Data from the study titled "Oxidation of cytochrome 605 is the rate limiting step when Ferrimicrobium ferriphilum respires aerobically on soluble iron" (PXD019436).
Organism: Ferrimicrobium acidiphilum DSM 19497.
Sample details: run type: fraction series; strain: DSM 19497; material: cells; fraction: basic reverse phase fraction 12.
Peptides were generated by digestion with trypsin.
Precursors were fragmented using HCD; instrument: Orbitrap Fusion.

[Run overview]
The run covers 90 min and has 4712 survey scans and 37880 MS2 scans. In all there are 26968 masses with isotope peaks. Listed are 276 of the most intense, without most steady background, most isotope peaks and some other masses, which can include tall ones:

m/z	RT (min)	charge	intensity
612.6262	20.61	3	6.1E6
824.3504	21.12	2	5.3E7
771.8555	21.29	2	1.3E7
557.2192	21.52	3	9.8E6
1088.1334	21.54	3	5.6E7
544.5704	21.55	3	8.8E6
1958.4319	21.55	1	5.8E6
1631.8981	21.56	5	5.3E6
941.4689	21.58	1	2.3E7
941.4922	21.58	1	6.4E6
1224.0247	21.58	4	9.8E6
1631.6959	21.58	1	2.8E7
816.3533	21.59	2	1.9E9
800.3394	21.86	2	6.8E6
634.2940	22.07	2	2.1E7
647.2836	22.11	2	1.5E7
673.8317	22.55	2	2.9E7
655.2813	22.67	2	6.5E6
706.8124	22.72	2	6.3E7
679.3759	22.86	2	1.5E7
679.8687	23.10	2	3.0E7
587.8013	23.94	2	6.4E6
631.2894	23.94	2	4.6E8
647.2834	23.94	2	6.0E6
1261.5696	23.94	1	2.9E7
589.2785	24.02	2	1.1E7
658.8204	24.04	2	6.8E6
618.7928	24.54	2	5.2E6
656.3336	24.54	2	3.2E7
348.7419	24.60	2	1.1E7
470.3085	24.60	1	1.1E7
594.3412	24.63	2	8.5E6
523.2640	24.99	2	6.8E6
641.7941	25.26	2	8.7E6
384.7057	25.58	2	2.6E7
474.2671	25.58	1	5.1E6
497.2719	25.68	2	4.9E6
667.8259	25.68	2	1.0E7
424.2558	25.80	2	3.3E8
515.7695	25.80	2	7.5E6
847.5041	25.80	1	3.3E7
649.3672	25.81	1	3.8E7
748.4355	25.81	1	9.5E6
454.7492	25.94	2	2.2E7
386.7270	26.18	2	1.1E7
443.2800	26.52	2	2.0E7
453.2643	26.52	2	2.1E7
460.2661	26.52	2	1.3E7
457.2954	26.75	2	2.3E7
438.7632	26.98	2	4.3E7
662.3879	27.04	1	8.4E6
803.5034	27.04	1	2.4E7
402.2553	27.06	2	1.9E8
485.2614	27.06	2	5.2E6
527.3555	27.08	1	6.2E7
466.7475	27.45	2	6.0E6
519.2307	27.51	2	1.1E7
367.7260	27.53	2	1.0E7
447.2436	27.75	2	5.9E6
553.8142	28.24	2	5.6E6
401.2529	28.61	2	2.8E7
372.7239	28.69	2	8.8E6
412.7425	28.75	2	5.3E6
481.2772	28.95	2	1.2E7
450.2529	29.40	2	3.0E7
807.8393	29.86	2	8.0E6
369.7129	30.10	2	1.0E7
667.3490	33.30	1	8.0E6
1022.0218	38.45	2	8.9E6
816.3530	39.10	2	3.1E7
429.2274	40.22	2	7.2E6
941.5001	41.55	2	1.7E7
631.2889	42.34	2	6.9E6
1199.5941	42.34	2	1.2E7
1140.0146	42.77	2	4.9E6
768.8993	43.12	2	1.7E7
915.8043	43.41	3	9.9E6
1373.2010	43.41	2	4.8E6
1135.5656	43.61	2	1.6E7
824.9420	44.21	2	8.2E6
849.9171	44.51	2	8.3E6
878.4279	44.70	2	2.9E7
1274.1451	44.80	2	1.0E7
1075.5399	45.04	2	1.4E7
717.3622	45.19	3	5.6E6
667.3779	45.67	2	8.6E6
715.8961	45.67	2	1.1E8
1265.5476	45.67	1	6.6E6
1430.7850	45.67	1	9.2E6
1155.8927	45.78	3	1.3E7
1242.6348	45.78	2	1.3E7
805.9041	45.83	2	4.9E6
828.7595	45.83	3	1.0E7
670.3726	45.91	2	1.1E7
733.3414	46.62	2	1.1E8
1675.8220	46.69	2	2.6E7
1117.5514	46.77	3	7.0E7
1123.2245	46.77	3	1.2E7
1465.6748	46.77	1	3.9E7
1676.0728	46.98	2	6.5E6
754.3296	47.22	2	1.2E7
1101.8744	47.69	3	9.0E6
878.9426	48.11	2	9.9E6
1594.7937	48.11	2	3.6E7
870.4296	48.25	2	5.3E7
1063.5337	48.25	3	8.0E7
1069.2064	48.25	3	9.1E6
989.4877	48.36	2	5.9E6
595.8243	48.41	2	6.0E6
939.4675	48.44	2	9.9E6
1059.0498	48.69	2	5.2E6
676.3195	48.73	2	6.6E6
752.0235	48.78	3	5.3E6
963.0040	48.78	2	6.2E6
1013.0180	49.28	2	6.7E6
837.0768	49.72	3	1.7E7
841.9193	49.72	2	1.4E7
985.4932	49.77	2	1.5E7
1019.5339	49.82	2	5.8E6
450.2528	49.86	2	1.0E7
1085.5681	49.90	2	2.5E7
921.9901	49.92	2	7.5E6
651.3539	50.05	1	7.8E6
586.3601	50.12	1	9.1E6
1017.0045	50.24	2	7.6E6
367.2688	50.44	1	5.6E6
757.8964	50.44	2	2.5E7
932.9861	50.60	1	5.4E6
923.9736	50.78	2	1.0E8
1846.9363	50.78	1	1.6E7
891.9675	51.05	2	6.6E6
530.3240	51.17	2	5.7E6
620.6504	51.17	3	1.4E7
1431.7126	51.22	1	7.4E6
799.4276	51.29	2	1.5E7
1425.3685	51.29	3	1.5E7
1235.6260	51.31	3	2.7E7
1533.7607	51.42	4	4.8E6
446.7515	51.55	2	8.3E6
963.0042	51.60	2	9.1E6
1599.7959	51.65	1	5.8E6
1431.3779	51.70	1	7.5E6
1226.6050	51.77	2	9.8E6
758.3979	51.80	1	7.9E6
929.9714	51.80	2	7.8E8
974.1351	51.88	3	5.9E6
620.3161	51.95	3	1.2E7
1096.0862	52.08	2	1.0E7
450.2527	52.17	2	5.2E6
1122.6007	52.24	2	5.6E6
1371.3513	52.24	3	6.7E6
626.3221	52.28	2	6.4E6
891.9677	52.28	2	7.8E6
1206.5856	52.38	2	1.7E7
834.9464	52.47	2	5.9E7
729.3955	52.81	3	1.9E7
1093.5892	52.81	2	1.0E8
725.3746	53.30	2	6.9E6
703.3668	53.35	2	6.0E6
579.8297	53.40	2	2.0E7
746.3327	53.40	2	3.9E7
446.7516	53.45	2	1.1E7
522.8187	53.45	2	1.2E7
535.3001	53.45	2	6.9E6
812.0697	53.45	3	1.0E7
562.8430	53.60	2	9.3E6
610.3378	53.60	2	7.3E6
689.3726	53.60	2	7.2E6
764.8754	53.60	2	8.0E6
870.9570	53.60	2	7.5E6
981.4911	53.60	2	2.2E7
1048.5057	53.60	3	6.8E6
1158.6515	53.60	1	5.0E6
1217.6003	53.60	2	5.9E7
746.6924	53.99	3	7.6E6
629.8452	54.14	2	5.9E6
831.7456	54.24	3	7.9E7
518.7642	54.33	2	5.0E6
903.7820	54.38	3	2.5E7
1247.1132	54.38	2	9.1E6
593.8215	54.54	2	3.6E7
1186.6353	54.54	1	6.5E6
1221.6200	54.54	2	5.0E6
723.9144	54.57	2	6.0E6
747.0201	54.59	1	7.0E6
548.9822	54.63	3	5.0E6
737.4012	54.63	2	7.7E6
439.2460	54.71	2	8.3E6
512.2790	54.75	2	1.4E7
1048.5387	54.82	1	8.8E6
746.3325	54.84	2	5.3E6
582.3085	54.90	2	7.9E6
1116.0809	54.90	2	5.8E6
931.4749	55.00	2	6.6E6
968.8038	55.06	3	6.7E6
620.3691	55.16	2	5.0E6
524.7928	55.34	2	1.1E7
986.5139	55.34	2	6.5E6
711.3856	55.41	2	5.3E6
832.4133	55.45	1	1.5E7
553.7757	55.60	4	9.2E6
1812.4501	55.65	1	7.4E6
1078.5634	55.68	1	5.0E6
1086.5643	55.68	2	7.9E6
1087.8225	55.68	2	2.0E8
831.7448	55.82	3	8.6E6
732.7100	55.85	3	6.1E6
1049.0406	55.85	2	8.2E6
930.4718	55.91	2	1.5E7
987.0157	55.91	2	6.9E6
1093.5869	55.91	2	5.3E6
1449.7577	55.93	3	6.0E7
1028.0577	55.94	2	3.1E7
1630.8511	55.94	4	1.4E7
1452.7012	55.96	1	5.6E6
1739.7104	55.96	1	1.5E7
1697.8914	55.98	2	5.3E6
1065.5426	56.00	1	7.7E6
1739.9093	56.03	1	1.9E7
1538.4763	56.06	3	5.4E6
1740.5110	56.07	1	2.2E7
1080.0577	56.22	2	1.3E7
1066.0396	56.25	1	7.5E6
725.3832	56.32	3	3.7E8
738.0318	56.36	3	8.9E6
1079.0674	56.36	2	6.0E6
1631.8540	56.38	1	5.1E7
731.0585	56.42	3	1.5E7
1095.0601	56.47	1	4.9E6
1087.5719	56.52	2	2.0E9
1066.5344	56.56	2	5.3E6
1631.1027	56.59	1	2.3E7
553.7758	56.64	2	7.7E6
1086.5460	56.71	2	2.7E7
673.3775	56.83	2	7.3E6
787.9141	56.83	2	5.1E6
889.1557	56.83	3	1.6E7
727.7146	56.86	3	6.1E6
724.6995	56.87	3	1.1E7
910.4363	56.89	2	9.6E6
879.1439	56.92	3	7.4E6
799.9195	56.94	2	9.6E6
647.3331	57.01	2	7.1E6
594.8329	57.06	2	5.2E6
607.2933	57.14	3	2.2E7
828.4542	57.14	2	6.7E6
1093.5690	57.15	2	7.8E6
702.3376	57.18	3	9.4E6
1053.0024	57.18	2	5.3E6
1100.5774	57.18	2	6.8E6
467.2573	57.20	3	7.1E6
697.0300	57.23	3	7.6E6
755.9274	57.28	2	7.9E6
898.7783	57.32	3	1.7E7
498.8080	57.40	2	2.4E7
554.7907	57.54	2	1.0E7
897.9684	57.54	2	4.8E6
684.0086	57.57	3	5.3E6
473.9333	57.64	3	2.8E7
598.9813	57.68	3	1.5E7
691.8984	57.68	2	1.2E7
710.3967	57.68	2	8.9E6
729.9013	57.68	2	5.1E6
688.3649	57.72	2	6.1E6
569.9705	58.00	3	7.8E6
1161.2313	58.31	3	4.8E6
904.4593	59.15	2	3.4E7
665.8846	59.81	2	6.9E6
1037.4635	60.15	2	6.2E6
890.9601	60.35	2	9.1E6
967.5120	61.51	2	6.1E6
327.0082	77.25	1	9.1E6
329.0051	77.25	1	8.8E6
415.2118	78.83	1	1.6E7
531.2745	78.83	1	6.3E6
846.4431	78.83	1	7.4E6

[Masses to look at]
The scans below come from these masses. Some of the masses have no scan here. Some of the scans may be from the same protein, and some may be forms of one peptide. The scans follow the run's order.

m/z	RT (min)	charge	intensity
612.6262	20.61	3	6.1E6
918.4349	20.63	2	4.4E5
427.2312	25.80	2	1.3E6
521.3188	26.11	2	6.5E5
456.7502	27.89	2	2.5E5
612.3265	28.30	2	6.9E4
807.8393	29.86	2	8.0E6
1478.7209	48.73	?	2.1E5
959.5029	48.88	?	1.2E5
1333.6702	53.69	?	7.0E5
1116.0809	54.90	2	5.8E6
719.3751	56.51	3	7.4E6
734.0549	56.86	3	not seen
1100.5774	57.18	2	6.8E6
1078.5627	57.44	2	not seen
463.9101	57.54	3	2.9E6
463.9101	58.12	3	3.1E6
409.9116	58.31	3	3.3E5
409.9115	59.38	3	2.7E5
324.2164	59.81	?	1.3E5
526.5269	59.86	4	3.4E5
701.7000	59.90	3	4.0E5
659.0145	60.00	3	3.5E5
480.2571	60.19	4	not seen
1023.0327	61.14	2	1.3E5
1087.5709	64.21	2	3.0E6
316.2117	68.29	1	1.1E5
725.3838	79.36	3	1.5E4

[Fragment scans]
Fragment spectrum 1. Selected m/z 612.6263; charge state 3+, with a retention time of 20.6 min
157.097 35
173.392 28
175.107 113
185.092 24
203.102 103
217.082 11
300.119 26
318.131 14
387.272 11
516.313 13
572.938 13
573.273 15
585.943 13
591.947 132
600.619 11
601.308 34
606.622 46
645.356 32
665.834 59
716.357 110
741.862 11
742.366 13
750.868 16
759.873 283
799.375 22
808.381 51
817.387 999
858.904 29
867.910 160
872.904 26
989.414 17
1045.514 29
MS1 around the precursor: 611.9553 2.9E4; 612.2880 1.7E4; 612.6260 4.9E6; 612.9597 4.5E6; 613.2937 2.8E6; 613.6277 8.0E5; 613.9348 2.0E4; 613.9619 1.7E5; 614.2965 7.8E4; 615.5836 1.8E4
Assignment: TTDSTERPSTDEEVLR
Certainty: 99%
From: Sensory transduction protein RegX3 (regX32, A0A0D8FTM8)
Fragment matches:
157.097 35 ?
173.392 28 ?
175.107 113 a2
185.092 24 b2-H2O
203.102 103 b2
217.082 11 internal-TD
300.119 26 b3-H2O
318.131 14 b3
387.272 11 y3
516.313 13 y4
572.938 13 ?
573.273 15 ?
585.943 13 ?
591.947 132 ?
600.619 11 ?
601.308 34 y10^2+
606.622 46 p-H2O^3+
645.356 32 y5
665.834 59 y11^2+
716.357 110 y12^2+
741.862 11 ?
742.366 13 y6-H2O
750.868 16 y13-H2O^2+
759.873 283 y13^2+
799.375 22 ?
808.381 51 y14-H2O^2+
817.387 999 y14^2+
858.904 29 y15-H2O^2+
867.910 160 y15^2+
872.904 26 ?
989.414 17 ?
1045.514 29 y9

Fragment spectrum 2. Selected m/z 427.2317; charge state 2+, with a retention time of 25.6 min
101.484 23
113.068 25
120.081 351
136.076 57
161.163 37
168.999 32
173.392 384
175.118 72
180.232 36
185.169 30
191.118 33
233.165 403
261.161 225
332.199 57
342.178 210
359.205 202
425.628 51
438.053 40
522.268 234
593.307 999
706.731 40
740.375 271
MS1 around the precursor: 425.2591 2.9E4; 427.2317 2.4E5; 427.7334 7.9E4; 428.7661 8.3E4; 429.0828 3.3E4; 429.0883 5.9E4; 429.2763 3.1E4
Assignment: LFAYPSR
Certainty: 99%
From: Alpha,alpha-trehalose-phosphate synthase [UDP-forming] (otsA, A0A0D8FXC2)
Fragment matches:
101.484 23 ?
113.068 25 ?
120.081 351 imm(F)
136.076 57 imm(Y)
161.163 37 ?
168.999 32 ?
173.392 384 ?
175.118 72 y1
180.232 36 ?
185.169 30 ?
191.118 33 ?
233.165 403 a2
261.161 225 b2
332.199 57 b3
342.178 210 y3-NH3
359.205 202 y3
425.628 51 ?
438.053 40 ?
522.268 234 y4
593.307 999 y5
706.731 40 ?
740.375 271 y6

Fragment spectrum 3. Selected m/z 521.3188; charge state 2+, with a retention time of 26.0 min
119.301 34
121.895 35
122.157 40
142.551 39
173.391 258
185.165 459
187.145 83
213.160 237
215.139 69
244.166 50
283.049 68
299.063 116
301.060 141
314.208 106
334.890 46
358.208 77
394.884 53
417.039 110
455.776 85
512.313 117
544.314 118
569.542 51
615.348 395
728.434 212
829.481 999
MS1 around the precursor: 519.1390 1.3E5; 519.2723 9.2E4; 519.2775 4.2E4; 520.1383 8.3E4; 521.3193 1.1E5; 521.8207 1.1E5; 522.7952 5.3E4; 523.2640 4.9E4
Assignment: IVTLASVNPK
Certainty: 99%
From: Pseudomonalisin (pcp3, A0A0D8FWC4)
Fragment matches:
119.301 34 ?
121.895 35 ?
122.157 40 ?
142.551 39 ?
173.391 258 ?
185.165 459 a2
187.145 83 internal-TL-CO
213.160 237 b2
215.139 69 internal-TL
244.166 50 y2
283.049 68 ?
299.063 116 ?
301.060 141 ?
314.208 106 b3
334.890 46 ?
358.208 77 y3
394.884 53 ?
417.039 110 ?
455.776 85 y9-H2O^2+
512.313 117 p-H2O^2+
544.314 118 y5
569.542 51 ?
615.348 395 y6
728.434 212 y7
829.481 999 y8

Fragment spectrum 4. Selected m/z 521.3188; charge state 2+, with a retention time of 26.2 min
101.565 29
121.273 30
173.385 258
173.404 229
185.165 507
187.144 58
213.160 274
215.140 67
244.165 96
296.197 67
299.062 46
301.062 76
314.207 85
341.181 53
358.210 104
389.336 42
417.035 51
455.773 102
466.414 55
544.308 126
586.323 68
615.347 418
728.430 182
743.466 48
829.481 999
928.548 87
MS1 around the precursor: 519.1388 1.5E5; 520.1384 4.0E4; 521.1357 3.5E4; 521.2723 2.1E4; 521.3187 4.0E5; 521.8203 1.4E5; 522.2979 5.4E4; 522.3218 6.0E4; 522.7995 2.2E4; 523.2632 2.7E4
Same precursor as scan 3 and at about the same time. Recurring here: that scan's b2, b3, y2, y3, y5, y6, y7 and y8.
Assignment: IVTLASVNPK
Certainty: 99%
From: Pseudomonalisin (pcp3, A0A0D8FWC4)
Fragment matches:
101.565 29 ?
121.273 30 ?
173.385 258 ?
173.404 229 ?
185.165 507 a2
187.144 58 internal-TL-CO
213.160 274 b2
215.140 67 internal-TL
244.165 96 y2
296.197 67 b3-H2O
299.062 46 ?
301.062 76 ?
314.207 85 b3
341.181 53 y3-NH3
358.210 104 y3
389.336 42 ?
417.035 51 ?
455.773 102 y9-H2O^2+
466.414 55 ?
544.308 126 y5
586.323 68 ?
615.347 418 y6
728.430 182 y7
743.466 48 ?
829.481 999 y8
928.548 87 y9

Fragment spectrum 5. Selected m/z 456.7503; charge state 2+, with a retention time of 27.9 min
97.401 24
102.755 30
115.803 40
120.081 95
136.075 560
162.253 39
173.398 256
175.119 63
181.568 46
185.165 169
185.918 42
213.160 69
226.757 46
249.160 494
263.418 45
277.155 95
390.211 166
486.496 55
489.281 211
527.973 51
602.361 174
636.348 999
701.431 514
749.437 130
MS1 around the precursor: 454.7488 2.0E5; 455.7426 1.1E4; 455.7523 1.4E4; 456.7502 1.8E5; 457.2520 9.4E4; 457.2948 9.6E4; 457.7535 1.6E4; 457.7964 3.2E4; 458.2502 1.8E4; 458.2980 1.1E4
Assignment: YLFVTNR
Certainty: 99%
From: Alpha,alpha-trehalose-phosphate synthase [UDP-forming] (otsA, A0A0D8FXC2)
Fragment matches:
97.401 24 ?
102.755 30 ?
115.803 40 ?
120.081 95 imm(F)
136.075 560 imm(Y)
162.253 39 ?
173.398 256 ?
175.119 63 y1
181.568 46 ?
185.165 169 ?
185.918 42 ?
213.160 69 ?
226.757 46 ?
249.160 494 a2
263.418 45 ?
277.155 95 b2
390.211 166 y3
486.496 55 ?
489.281 211 y4
527.973 51 ?
602.361 174 ?
636.348 999 y5
701.431 514 ?
749.437 130 y6

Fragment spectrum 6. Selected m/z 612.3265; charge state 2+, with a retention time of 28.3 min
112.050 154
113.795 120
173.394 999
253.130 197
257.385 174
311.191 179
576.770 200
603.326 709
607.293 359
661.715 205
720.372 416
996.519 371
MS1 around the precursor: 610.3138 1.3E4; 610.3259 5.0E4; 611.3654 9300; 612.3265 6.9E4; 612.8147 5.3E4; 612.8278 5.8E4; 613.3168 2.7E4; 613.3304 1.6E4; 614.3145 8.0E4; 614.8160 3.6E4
Assignment: QVYLLSTM[Oxidation]PR
Certainty: 90%
From: acetate--CoA ligase (acsA1, A0A0D8FU52)
Fragment matches:
112.050 154 ?
113.795 120 ?
173.394 999 ?
253.130 197 ?
257.385 174 ?
311.191 179 ?
576.770 200 ?
603.326 709 p-H2O^2+
607.293 359 y5
661.715 205 ?
720.372 416 y6
996.519 371 y8

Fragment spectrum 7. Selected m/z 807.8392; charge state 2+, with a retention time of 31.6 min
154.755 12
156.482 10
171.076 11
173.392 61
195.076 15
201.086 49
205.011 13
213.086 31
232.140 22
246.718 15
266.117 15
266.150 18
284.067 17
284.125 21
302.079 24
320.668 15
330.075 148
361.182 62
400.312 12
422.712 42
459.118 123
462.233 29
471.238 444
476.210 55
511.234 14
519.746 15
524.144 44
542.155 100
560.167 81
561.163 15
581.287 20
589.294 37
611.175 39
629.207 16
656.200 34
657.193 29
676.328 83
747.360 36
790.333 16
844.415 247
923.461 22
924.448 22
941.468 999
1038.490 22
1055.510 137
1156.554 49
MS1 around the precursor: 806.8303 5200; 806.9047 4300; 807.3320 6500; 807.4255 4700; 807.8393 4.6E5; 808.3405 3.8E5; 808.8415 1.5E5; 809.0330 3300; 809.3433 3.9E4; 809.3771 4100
Assignment: no confident match

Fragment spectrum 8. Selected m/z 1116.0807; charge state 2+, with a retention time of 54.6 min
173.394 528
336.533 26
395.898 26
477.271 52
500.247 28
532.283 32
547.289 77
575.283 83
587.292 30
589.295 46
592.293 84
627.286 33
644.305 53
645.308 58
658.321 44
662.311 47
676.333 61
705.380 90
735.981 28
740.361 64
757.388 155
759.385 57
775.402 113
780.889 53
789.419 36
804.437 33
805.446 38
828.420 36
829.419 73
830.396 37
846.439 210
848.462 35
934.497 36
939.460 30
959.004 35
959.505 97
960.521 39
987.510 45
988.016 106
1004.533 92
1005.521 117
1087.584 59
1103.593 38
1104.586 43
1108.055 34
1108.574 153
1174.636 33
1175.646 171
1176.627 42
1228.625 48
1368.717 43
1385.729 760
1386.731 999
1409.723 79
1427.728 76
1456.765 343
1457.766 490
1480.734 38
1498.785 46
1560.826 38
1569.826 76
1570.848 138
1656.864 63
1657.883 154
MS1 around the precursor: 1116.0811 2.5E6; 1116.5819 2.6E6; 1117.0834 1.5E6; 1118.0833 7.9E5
Assignment: [Carbamidomethyl]-LSGPYSLAPNAVAEVIDTQTK
Certainty: 65%
From: Uncharacterized protein (FEAC_09450, A0A0D8FVC6), if the peptide is right
Fragment matches:
173.394 528 ?
336.533 26 ?
395.898 26 ?
477.271 52 y4
500.247 28 ?
532.283 32 ?
547.289 77 a5
575.283 83 b5
587.292 30 ?
589.295 46 ?
592.293 84 y5
627.286 33 ?
644.305 53 b6-H2O
645.308 58 ?
658.321 44 ?
662.311 47 b6
676.333 61 ?
705.380 90 y6
735.981 28 ?
740.361 64 ?
757.388 155 b7-H2O
759.385 57 ?
775.402 113 b7
780.889 53 ?
789.419 36 ?
804.437 33 y7
805.446 38 ?
828.420 36 b8-H2O
829.419 73 ?
830.396 37 ?
846.439 210 b8
848.462 35 ?
934.497 36 ?
939.460 30 ?
959.004 35 y18^2+
959.505 97 ?
960.521 39 ?
987.510 45 y19^2+
988.016 106 ?
1004.533 92 y9
1005.521 117 ?
1087.584 59 ?
1103.593 38 y10
1104.586 43 ?
1108.055 34 ?
1108.574 153 ?
1174.636 33 y11
1175.646 171 ?
1176.627 42 ?
1228.625 48 ?
1368.717 43 y13-NH3
1385.729 760 y13
1386.731 999 y13 13C
1409.723 79 b14-H2O
1427.728 76 b14
1456.765 343 y14
1457.766 490 y14 13C
1480.734 38 ?
1498.785 46 ?
1560.826 38 ?
1569.826 76 y15
1570.848 138 ?
1656.864 63 y16
1657.883 154 ?

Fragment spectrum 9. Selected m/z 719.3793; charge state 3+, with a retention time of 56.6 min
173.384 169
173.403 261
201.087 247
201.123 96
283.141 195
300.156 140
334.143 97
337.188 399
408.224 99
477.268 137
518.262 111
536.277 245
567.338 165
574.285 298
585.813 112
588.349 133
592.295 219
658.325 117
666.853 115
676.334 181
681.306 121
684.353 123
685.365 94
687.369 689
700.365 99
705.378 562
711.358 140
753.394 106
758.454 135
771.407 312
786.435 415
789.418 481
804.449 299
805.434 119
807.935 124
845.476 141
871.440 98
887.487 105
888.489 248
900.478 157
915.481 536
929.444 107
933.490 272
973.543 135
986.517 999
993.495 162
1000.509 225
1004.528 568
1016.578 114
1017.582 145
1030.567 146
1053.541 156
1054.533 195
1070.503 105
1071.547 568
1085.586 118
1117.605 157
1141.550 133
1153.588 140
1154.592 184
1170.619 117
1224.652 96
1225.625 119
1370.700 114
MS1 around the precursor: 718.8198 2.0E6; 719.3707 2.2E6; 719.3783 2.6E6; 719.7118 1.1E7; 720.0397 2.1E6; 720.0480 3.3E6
Assignment: not identified

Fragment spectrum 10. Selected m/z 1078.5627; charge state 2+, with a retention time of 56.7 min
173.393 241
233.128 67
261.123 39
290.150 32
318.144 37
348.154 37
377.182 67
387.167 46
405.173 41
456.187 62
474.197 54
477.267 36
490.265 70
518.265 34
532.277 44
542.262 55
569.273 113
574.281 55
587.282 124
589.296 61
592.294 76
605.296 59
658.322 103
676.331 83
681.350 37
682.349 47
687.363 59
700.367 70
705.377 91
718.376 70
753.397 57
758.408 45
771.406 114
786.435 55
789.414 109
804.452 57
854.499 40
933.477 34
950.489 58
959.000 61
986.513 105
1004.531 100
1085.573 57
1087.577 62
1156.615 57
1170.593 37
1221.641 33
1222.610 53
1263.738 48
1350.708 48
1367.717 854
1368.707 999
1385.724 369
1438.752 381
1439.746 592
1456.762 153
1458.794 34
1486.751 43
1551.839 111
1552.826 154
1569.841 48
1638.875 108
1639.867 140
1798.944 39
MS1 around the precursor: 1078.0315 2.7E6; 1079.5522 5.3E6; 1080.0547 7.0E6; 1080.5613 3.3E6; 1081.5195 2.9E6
Assignment: no confident match

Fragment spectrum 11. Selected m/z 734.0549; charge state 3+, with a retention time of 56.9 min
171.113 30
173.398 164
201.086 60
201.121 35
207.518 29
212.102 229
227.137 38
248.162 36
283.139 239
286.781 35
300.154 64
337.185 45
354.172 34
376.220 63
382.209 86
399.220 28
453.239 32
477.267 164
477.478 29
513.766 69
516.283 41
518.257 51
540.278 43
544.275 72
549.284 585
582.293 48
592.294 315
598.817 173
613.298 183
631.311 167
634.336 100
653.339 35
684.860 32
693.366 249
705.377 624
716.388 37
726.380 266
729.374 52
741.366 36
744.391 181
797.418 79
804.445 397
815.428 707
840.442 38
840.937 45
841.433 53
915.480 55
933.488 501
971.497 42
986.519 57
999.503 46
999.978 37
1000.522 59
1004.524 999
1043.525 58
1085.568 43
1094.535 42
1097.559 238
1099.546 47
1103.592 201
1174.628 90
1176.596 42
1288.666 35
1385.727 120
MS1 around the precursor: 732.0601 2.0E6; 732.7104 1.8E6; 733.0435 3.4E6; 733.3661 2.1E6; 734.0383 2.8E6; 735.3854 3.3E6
Assignment: [Delta:H(2)C(2)]-LSGPYSLAPNAVAEVIDTQTK
Certainty: 40%
From: Uncharacterized protein (FEAC_09450, A0A0D8FVC6), if the peptide is right
Fragment matches:
171.113 30 internal-AV
173.398 164 ?
201.086 60 internal-AE
201.121 35 internal-SL
207.518 29 ?
212.102 229 internal-PN
227.137 38 b2
248.162 36 y2
283.139 239 internal-APN
286.781 35 ?
300.154 64 internal-VAE
337.185 45 ?
354.172 34 ?
376.220 63 y3
382.209 86 internal-PNAV
399.220 28 internal-VAEV
453.239 32 ?
477.267 164 y4
477.478 29 ?
513.766 69 ?
516.283 41 a5
518.257 51 ?
540.278 43 ?
544.275 72 b5
549.284 585 ?
582.293 48 ?
592.294 315 y5
598.817 173 ?
613.298 183 b6-H2O
631.311 167 b6
634.336 100 ?
653.339 35 ?
684.860 32 ?
693.366 249 y13^2+
705.377 624 y6
716.388 37 ?
726.380 266 b7-H2O
729.374 52 ?
741.366 36 ?
744.391 181 b7
797.418 79 b8-H2O
804.445 397 y7
815.428 707 b8
840.442 38 ?
840.937 45 ?
841.433 53 ?
915.480 55 y8-H2O
933.488 501 y8
971.497 42 ?
986.519 57 y9-H2O
999.503 46 ?
999.978 37 ?
1000.522 59 ?
1004.524 999 y9
1043.525 58 ?
1085.568 43 ?
1094.535 42 ?
1097.559 238 b11
1099.546 47 ?
1103.592 201 y10
1174.628 90 y11
1176.596 42 ?
1288.666 35 y12
1385.727 120 y13

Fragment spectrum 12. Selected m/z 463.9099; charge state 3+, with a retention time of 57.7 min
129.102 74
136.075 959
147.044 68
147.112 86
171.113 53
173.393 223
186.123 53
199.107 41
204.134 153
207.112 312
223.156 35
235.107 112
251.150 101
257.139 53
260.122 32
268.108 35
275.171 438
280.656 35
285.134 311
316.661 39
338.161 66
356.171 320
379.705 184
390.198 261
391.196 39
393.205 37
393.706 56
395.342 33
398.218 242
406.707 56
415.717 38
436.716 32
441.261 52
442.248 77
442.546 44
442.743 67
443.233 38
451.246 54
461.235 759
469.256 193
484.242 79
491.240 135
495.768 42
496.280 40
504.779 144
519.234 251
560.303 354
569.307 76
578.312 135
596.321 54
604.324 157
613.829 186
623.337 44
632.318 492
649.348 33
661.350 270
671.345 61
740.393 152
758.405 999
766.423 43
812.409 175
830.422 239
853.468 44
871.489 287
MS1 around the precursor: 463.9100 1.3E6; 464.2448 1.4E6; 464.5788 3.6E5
Assignment: YAFHLPTVADAGK
Certainty: 99%
From: Uncharacterized protein (FEAC_09450, A0A0D8FVC6)
Fragment matches:
129.102 74 y1-H2O
136.075 959 imm(Y)
147.044 68 ?
147.112 86 y1
171.113 53 internal-VA
173.393 223 ?
186.123 53 y2-H2O
199.107 41 internal-PT
204.134 153 y2
207.112 312 a2
223.156 35 internal-HL-CO
235.107 112 b2
251.150 101 internal-HL
257.139 53 internal-FH-CO
260.122 32 b4^2+
268.108 35 ?
275.171 438 y3
280.656 35 y6^2+
285.134 311 internal-FH
316.661 39 b5^2+
338.161 66 ?
356.171 320 internal-AFH
379.705 184 y8^2+
390.198 261 y4
391.196 39 ?
393.205 37 ?
393.706 56 ?
395.342 33 ?
398.218 242 internal-FHL
406.707 56 b7-H2O^2+
415.717 38 b7^2+
436.716 32 ?
441.261 52 ?
442.248 77 ?
442.546 44 ?
442.743 67 ?
443.233 38 ?
451.246 54 ?
461.235 759 y5
469.256 193 internal-AFHL
484.242 79 internal-PTVAD
491.240 135 a4
495.768 42 y10-H2O^2+
496.280 40 ?
504.779 144 y10^2+
519.234 251 b4
560.303 354 y6
569.307 76 y11-H2O^2+
578.312 135 y11^2+
596.321 54 ?
604.324 157 a5
613.829 186 y12^2+
623.337 44 ?
632.318 492 b5
649.348 33 ?
661.350 270 y7
671.345 61 ?
740.393 152 y8-H2O
758.405 999 y8
766.423 43 ?
812.409 175 b7-H2O
830.422 239 b7
853.468 44 ?
871.489 287 y9

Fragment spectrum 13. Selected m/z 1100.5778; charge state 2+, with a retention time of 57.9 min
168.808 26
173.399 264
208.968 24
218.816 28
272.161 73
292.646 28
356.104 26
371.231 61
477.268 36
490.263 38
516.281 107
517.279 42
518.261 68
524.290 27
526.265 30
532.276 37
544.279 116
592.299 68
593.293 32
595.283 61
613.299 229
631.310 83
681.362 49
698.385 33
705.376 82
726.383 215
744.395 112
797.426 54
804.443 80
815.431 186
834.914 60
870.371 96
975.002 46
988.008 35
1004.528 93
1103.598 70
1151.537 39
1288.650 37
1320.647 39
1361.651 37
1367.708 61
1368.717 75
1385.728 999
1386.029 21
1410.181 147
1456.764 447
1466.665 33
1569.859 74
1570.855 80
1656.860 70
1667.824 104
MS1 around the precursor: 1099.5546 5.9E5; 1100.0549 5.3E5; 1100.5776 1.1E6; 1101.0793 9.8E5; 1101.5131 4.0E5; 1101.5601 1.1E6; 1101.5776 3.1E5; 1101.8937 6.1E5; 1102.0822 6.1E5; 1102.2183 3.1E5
Assignment: [Delta:H(2)C(2)]-LSGPYSLAPNAVAEVIDTQTK
Certainty: 70%
From: Uncharacterized protein (FEAC_09450, A0A0D8FVC6), if the peptide is right
Fragment matches:
168.808 26 ?
173.399 264 ?
208.968 24 ?
218.816 28 ?
272.161 73 internal-SLA
292.646 28 ?
356.104 26 ?
371.231 61 ?
477.268 36 y4
490.263 38 ?
516.281 107 a5
517.279 42 ?
518.261 68 ?
524.290 27 ?
526.265 30 b5-H2O
532.276 37 internal-PYSLA
544.279 116 b5
592.299 68 y5
593.293 32 ?
595.283 61 ?
613.299 229 b6-H2O
631.310 83 b6
681.362 49 ?
698.385 33 ?
705.376 82 y6
726.383 215 b7-H2O
744.395 112 b7
797.426 54 b8-H2O
804.443 80 y7
815.431 186 b8
834.914 60 ?
870.371 96 ?
975.002 46 ?
988.008 35 ?
1004.528 93 y9
1103.598 70 y10
1151.537 39 ?
1288.650 37 ?
1320.647 39 ?
1361.651 37 ?
1367.708 61 y13-H2O
1368.717 75 y13-NH3
1385.728 999 y13
1386.029 21 ?
1410.181 147 ?
1456.764 447 y14
1466.665 33 ?
1569.859 74 y15
1570.855 80 y15 13C
1656.860 70 ?
1667.824 104 ?

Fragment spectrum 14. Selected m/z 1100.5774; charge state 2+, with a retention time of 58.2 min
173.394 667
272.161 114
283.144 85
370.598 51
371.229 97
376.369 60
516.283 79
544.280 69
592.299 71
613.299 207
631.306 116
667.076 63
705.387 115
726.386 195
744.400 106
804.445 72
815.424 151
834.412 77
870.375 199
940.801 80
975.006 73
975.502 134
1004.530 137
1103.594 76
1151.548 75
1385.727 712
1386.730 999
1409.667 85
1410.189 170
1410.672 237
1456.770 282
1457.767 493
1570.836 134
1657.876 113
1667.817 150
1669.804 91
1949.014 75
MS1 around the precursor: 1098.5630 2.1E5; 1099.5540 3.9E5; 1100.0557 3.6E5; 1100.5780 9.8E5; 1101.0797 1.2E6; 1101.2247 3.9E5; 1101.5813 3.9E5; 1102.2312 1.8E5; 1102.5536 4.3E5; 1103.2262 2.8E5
Assignment: [Delta:H(2)C(2)]-LSGPYSLAPNAVAEVIDTQTK
Certainty: 35%
From: Uncharacterized protein (FEAC_09450, A0A0D8FVC6), if the peptide is right
Fragment matches:
173.394 667 ?
272.161 114 internal-SLA
283.144 85 internal-APN
370.598 51 ?
371.229 97 ?
376.369 60 ?
516.283 79 a5
544.280 69 b5
592.299 71 y5
613.299 207 b6-H2O
631.306 116 b6
667.076 63 ?
705.387 115 y6
726.386 195 b7-H2O
744.400 106 b7
804.445 72 y7
815.424 151 b8
834.412 77 ?
870.375 199 ?
940.801 80 ?
975.006 73 ?
975.502 134 ?
1004.530 137 y9
1103.594 76 y10
1151.548 75 ?
1385.727 712 y13
1386.730 999 y13 13C
1409.667 85 ?
1410.189 170 ?
1410.672 237 ?
1456.770 282 y14
1457.767 493 y14 13C
1570.836 134 ?
1657.876 113 ?
1667.817 150 ?
1669.804 91 ?
1949.014 75 ?

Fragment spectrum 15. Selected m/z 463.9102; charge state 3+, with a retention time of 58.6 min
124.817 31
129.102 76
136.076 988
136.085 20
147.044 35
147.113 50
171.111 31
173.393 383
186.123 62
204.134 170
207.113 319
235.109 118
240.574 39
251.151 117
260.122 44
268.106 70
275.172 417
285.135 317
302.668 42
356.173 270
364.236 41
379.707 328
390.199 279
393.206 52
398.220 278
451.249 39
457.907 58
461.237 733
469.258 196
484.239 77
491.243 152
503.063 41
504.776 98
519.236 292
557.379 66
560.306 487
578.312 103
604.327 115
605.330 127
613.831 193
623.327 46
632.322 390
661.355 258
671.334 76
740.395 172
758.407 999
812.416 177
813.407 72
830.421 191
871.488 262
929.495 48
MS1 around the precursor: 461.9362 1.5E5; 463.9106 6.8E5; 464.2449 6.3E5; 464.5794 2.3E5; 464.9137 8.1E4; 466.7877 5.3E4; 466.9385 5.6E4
The same precursor as scan 12. Recurring here: scan 12's y6, y7, y8, y8^2+, y9, y10^2+, y11^2+ and y12^2+.
Assignment: YAFHLPTVADAGK
Certainty: 99%
From: Uncharacterized protein (FEAC_09450, A0A0D8FVC6)
Fragment matches:
124.817 31 ?
129.102 76 y1-H2O
136.076 988 imm(Y)
136.085 20 ?
147.044 35 ?
147.113 50 y1
171.111 31 internal-VA
173.393 383 ?
186.123 62 y2-H2O
204.134 170 y2
207.113 319 a2
235.109 118 b2
240.574 39 ?
251.151 117 internal-HL
260.122 44 b4^2+
268.106 70 ?
275.172 417 y3
285.135 317 internal-FH
302.668 42 ?
356.173 270 internal-AFH
364.236 41 ?
379.707 328 y8^2+
390.199 279 y4
393.206 52 ?
398.220 278 internal-FHL
451.249 39 ?
457.907 58 p-H2O^3+
461.237 733 y5
469.258 196 internal-AFHL
484.239 77 internal-PTVAD
491.243 152 a4
503.063 41 ?
504.776 98 y10^2+
519.236 292 b4
557.379 66 ?
560.306 487 y6
578.312 103 y11^2+
604.327 115 a5
605.330 127 ?
613.831 193 y12^2+
623.327 46 ?
632.322 390 b5
661.355 258 y7
671.334 76 ?
740.395 172 y8-H2O
758.407 999 y8
812.416 177 b7-H2O
813.407 72 ?
830.421 191 b7
871.488 262 y9
929.495 48 b8

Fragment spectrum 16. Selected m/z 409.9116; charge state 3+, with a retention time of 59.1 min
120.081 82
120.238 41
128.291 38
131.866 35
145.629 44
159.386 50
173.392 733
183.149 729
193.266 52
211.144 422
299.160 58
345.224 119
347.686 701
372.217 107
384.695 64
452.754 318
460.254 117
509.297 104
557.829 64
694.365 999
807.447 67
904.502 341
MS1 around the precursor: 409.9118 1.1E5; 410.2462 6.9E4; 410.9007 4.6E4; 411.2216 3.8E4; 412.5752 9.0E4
Assignment: IPLPLPHDGLR
Certainty: 99%
From: Hydroxyacylglutathione hydrolase (gloB2, A0A0D8FVA7)
Fragment matches:
120.081 82 ?
120.238 41 ?
128.291 38 ?
131.866 35 ?
145.629 44 ?
159.386 50 ?
173.392 733 ?
183.149 729 a2
193.266 52 ?
211.144 422 b2
299.160 58 y5^2+
345.224 119 y3
347.686 701 y6^2+
372.217 107 y10^3+
384.695 64 ?
452.754 318 y8^2+
460.254 117 y4
509.297 104 y9^2+
557.829 64 y10^2+
694.365 999 y6
807.447 67 y7
904.502 341 y8

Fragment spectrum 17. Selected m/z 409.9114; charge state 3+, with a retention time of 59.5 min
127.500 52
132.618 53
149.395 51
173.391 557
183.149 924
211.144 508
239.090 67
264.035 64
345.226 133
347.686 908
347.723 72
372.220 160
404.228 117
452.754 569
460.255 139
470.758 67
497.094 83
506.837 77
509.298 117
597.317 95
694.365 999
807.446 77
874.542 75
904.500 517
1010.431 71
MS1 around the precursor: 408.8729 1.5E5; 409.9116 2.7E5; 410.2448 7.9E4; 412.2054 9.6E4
The same precursor as scan 16 and at about the same time. The peaks in common include scan 16's y4, y6, y6^2+, y7, y8, y8^2+, y9^2+ and y10^3+.
Assignment: IPLPLPHDGLR
Certainty: 99%
From: Hydroxyacylglutathione hydrolase (gloB2, A0A0D8FVA7)
Fragment matches:
127.500 52 ?
132.618 53 ?
149.395 51 ?
173.391 557 ?
183.149 924 a2
211.144 508 b2
239.090 67 ?
264.035 64 ?
345.226 133 y3
347.686 908 y6^2+
347.723 72 ?
372.220 160 y10^3+
404.228 117 y7^2+
452.754 569 y8^2+
460.255 139 y4
470.758 67 ?
497.094 83 ?
506.837 77 ?
509.298 117 y9^2+
597.317 95 y5
694.365 999 y6
807.446 77 y7
874.542 75 ?
904.500 517 y8
1010.431 71 ?

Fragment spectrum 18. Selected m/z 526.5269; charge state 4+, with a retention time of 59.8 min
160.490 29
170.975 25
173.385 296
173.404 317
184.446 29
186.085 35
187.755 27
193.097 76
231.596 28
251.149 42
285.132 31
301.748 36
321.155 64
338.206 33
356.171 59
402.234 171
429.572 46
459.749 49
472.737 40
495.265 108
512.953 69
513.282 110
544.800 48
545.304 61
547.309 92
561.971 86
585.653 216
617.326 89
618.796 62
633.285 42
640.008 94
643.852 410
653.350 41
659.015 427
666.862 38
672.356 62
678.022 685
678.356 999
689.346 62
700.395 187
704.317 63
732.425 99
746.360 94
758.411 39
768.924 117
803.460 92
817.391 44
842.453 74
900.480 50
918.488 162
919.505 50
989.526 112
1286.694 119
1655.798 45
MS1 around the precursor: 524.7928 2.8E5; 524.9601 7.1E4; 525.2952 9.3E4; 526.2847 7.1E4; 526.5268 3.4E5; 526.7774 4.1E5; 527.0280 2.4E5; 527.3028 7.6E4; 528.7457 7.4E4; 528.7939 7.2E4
Assignment: AGGYAFHLPTVADAGKIEASK
Certainty: 99%
From: Uncharacterized protein (FEAC_09450, A0A0D8FVC6)
Fragment matches:
160.490 29 ?
170.975 25 ?
173.385 296 ?
173.404 317 ?
184.446 29 ?
186.085 35 b3
187.755 27 ?
193.097 76 ?
231.596 28 ?
251.149 42 internal-HL
285.132 31 internal-FH
301.748 36 ?
321.155 64 ?
338.206 33 y6^2+
356.171 59 internal-AFH
402.234 171 y8^2+
429.572 46 y13^3+
459.749 49 y9^2+
472.737 40 ?
495.265 108 y10^2+
512.953 69 y15^3+
513.282 110 ?
544.800 48 y11^2+
545.304 61 y11^2+ 13C
547.309 92 y5
561.971 86 y16^3+
585.653 216 y17^3+
617.326 89 ?
618.796 62 ?
633.285 42 ?
640.008 94 y18^3+
643.852 410 y13^2+
653.350 41 ?
659.015 427 y19^3+
666.862 38 ?
672.356 62 ?
678.022 685 y20^3+
678.356 999 y20^3+ 13C
689.346 62 ?
700.395 187 y14^2+
704.317 63 b7
732.425 99 y7
746.360 94 ?
758.411 39 ?
768.924 117 y15^2+
803.460 92 y8
817.391 44 b8
842.453 74 y16^2+
900.480 50 y9-H2O
918.488 162 y9
919.505 50 ?
989.526 112 y10
1286.694 119 y13
1655.798 45 ?

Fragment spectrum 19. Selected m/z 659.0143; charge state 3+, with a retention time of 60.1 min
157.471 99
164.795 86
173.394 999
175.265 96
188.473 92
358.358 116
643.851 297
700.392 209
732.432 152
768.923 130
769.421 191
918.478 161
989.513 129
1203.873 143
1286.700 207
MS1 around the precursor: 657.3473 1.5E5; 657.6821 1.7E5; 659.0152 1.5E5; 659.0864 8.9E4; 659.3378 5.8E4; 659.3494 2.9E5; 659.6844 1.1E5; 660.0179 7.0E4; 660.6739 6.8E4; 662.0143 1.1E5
Relative to scan 18, the neutral mass is about 128.06 Da lighter. Shared peaks include scan 18's y7, y9, y10, y13, y13^2+, y14^2+ and y15^2+.
Assignment: GYAFHLPTVADAGKIEASK
Certainty: 90%
From: Uncharacterized protein (FEAC_09450, A0A0D8FVC6)
Fragment matches:
157.471 99 ?
164.795 86 ?
173.394 999 ?
175.265 96 ?
188.473 92 ?
358.358 116 ?
643.851 297 y13^2+
700.392 209 y14^2+
732.432 152 y7
768.923 130 y15^2+
769.421 191 y15^2+ 13C
918.478 161 y9
989.513 129 y10
1203.873 143 ?
1286.700 207 y13

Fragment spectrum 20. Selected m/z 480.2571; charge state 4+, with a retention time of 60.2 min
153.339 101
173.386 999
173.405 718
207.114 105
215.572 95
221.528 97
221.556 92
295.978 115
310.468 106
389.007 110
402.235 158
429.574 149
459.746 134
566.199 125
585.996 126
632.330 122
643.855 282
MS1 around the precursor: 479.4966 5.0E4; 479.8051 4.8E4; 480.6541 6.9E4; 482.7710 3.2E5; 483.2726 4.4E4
Relative to scan 18, this peptide measures about 185.08 Da lighter. The peaks in common include scan 18's y8^2+, y9^2+, y13^2+ and y13^3+.
Assignment: YAFHLPTVADAGKIEASK
Certainty: 60%
From: Uncharacterized protein (FEAC_09450, A0A0D8FVC6), if the peptide is right
Fragment matches:
153.339 101 ?
173.386 999 ?
173.405 718 ?
207.114 105 a2
215.572 95 ?
221.528 97 ?
221.556 92 ?
295.978 115 ?
310.468 106 ?
389.007 110 ?
402.235 158 y8^2+
429.574 149 y13^3+
459.746 134 y9^2+
566.199 125 ?
585.996 126 ?
632.330 122 b5
643.855 282 y13^2+

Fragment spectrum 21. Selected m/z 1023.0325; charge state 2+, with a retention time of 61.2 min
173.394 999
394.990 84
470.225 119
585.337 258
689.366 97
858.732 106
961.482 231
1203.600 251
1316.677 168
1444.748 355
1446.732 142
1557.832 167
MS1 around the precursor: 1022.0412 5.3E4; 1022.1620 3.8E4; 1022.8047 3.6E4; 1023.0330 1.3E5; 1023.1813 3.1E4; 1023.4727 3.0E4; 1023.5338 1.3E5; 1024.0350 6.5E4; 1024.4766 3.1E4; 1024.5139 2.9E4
Assignment: SASELLGAIELFGGDPELAR
Certainty: 90%
From: Glycogen synthase (FEAC_27250, A0A0D8FQW7)
Fragment matches:
173.394 999 ?
394.990 84 ?
470.225 119 b5-H2O
585.337 258 y5
689.366 97 ?
858.732 106 ?
961.482 231 y9
1203.600 251 y11
1316.677 168 y12
1444.748 355 y14
1446.732 142 ?
1557.832 167 y15

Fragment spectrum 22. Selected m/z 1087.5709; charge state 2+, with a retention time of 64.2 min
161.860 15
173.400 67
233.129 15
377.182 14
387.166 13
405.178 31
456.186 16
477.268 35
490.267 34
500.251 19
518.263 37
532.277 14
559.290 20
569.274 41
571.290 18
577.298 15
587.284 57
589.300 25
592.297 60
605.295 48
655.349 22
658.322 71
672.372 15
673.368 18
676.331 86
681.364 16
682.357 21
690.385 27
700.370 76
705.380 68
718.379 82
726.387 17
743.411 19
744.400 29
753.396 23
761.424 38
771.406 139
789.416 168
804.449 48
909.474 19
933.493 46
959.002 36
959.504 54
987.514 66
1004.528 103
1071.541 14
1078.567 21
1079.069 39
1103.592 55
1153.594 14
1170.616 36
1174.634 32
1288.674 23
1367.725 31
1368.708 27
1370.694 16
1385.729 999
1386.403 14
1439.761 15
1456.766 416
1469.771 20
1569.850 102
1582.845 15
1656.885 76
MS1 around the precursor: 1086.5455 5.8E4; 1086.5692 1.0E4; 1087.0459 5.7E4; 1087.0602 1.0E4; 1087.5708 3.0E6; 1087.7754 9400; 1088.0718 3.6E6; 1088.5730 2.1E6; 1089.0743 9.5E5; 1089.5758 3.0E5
Assignment: LSGPYSLAPNAVAEVIDTQTK
Certainty: 99%
From: Uncharacterized protein (FEAC_09450, A0A0D8FVC6)
Fragment matches:
161.860 15 ?
173.400 67 ?
233.129 15 ?
377.182 14 ?
387.166 13 ?
405.178 31 internal-SGPY
456.186 16 ?
477.268 35 y4
490.267 34 a5
500.251 19 b5-H2O
518.263 37 b5
532.277 14 internal-PYSLA
559.290 20 ?
569.274 41 ?
571.290 18 ?
577.298 15 a6
587.284 57 b6-H2O
589.300 25 ?
592.297 60 y5
605.295 48 b6
655.349 22 ?
658.322 71 ?
672.372 15 ?
673.368 18 ?
676.331 86 ?
681.364 16 ?
682.357 21 ?
690.385 27 a7
700.370 76 b7-H2O
705.380 68 y6
718.379 82 b7
726.387 17 ?
743.411 19 ?
744.400 29 ?
753.396 23 ?
761.424 38 a8
771.406 139 b8-H2O
789.416 168 b8
804.449 48 y7
909.474 19 ?
933.493 46 y8
959.002 36 y18^2+
959.504 54 y18^2+ 13C
987.514 66 y19^2+
1004.528 103 y9
1071.541 14 b11
1078.567 21 p-H2O^2+
1079.069 39 p-NH3^2+
1103.592 55 y10
1153.594 14 b12-NH3
1170.616 36 b12
1174.634 32 y11
1288.674 23 y12
1367.725 31 y13-H2O
1368.708 27 y13-NH3
1370.694 16 b14
1385.729 999 y13
1386.403 14 ?
1439.761 15 ?
1456.766 416 y14
1469.771 20 b15
1569.850 102 y15
1582.845 15 b16
1656.885 76 y16

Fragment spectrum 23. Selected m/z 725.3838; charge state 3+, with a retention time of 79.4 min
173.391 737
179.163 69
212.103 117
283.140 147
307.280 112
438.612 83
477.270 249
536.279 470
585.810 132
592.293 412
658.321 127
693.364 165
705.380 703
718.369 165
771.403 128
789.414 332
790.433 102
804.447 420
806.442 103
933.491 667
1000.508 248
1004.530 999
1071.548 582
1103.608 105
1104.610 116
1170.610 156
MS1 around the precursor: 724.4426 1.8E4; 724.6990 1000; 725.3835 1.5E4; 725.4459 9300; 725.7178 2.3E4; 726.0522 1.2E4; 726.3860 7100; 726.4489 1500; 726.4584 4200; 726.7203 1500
Same neutral mass as scan 22, in a different charge state, but 15 min later. Recurring here: that scan's b12, y4, y5, y6, y7, y8, y9 and y10.
Assignment: LSGPYSLAPNAVAEVIDTQTK
Certainty: 99%
From: Uncharacterized protein (FEAC_09450, A0A0D8FVC6)
Fragment matches:
173.391 737 ?
179.163 69 ?
212.103 117 internal-PN
283.140 147 internal-APN
307.280 112 ?
438.612 83 ?
477.270 249 y4
536.279 470 ?
585.810 132 ?
592.293 412 y5
658.321 127 ?
693.364 165 y13^2+
705.380 703 y6
718.369 165 b7
771.403 128 b8-H2O
789.414 332 b8
790.433 102 ?
804.447 420 y7
806.442 103 ?
933.491 667 y8
1000.508 248 b10
1004.530 999 y9
1071.548 582 b11
1103.608 105 y10
1104.610 116 y10 13C
1170.610 156 b12

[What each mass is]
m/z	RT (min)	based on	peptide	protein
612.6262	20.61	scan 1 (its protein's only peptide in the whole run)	TTDSTERPSTDEEVLR	regX32 (rests on one peptide)
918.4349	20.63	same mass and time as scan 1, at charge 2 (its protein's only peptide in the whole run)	TTDSTERPSTDEEVLR	regX32 (rests on one peptide)
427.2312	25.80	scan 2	LFAYPSR	otsA
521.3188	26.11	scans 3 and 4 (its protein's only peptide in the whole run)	IVTLASVNPK	pcp3 (rests on one peptide)
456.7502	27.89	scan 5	YLFVTNR	otsA
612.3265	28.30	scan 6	QVYLLSTM[Oxidation]PR	acsA1
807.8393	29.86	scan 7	unlabelled	-
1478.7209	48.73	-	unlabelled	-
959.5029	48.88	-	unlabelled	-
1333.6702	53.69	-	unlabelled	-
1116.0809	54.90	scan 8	[Carbamidomethyl]-LSGPYSLAPNAVAEVIDTQTK (uncertain)	Uncharacterized protein (A0A0D8FVC6), if the peptide is right
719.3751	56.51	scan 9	unlabelled	-
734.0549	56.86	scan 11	[Delta:H(2)C(2)]-LSGPYSLAPNAVAEVIDTQTK (only a guess)	Uncharacterized protein (A0A0D8FVC6), if the peptide is right
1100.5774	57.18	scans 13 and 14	[Delta:H(2)C(2)]-LSGPYSLAPNAVAEVIDTQTK (uncertain)	Uncharacterized protein (A0A0D8FVC6), if the peptide is right
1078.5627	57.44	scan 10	unlabelled	-
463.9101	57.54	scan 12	YAFHLPTVADAGK	Uncharacterized protein (A0A0D8FVC6)
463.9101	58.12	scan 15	YAFHLPTVADAGK	Uncharacterized protein (A0A0D8FVC6)
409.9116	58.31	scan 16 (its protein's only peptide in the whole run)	IPLPLPHDGLR	gloB2 (rests on one peptide)
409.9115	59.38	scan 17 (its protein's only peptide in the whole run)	IPLPLPHDGLR	gloB2 (rests on one peptide)
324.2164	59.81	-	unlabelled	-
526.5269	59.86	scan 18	AGGYAFHLPTVADAGKIEASK	Uncharacterized protein (A0A0D8FVC6)
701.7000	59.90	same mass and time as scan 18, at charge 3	AGGYAFHLPTVADAGKIEASK	Uncharacterized protein (A0A0D8FVC6)
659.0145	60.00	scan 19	GYAFHLPTVADAGKIEASK	Uncharacterized protein (A0A0D8FVC6)
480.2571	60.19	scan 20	YAFHLPTVADAGKIEASK (uncertain)	Uncharacterized protein (A0A0D8FVC6), if the peptide is right
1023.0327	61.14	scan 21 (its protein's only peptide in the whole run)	SASELLGAIELFGGDPELAR	Glycogen synthase (A0A0D8FQW7) (rests on one peptide)
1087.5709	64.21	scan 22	LSGPYSLAPNAVAEVIDTQTK	Uncharacterized protein (A0A0D8FVC6)
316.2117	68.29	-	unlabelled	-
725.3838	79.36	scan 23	LSGPYSLAPNAVAEVIDTQTK	Uncharacterized protein (A0A0D8FVC6)

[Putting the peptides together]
- Scans 2 and 5: 2 peptides of Alpha,alpha-trehalose-phosphate synthase [UDP-forming] (otsA, A0A0D8FXC2). These scans cover residues 7-13 and 303-309 of its 452 residues.
- Scans 12, 15, 18, 19, 22 and 23: 4 peptides of Uncharacterized protein (FEAC_09450, A0A0D8FVC6). These scans cover residues 115-135 and 654-674 of its 888 residues. Scans 8, 11, 13, 14 and 20 may belong here too.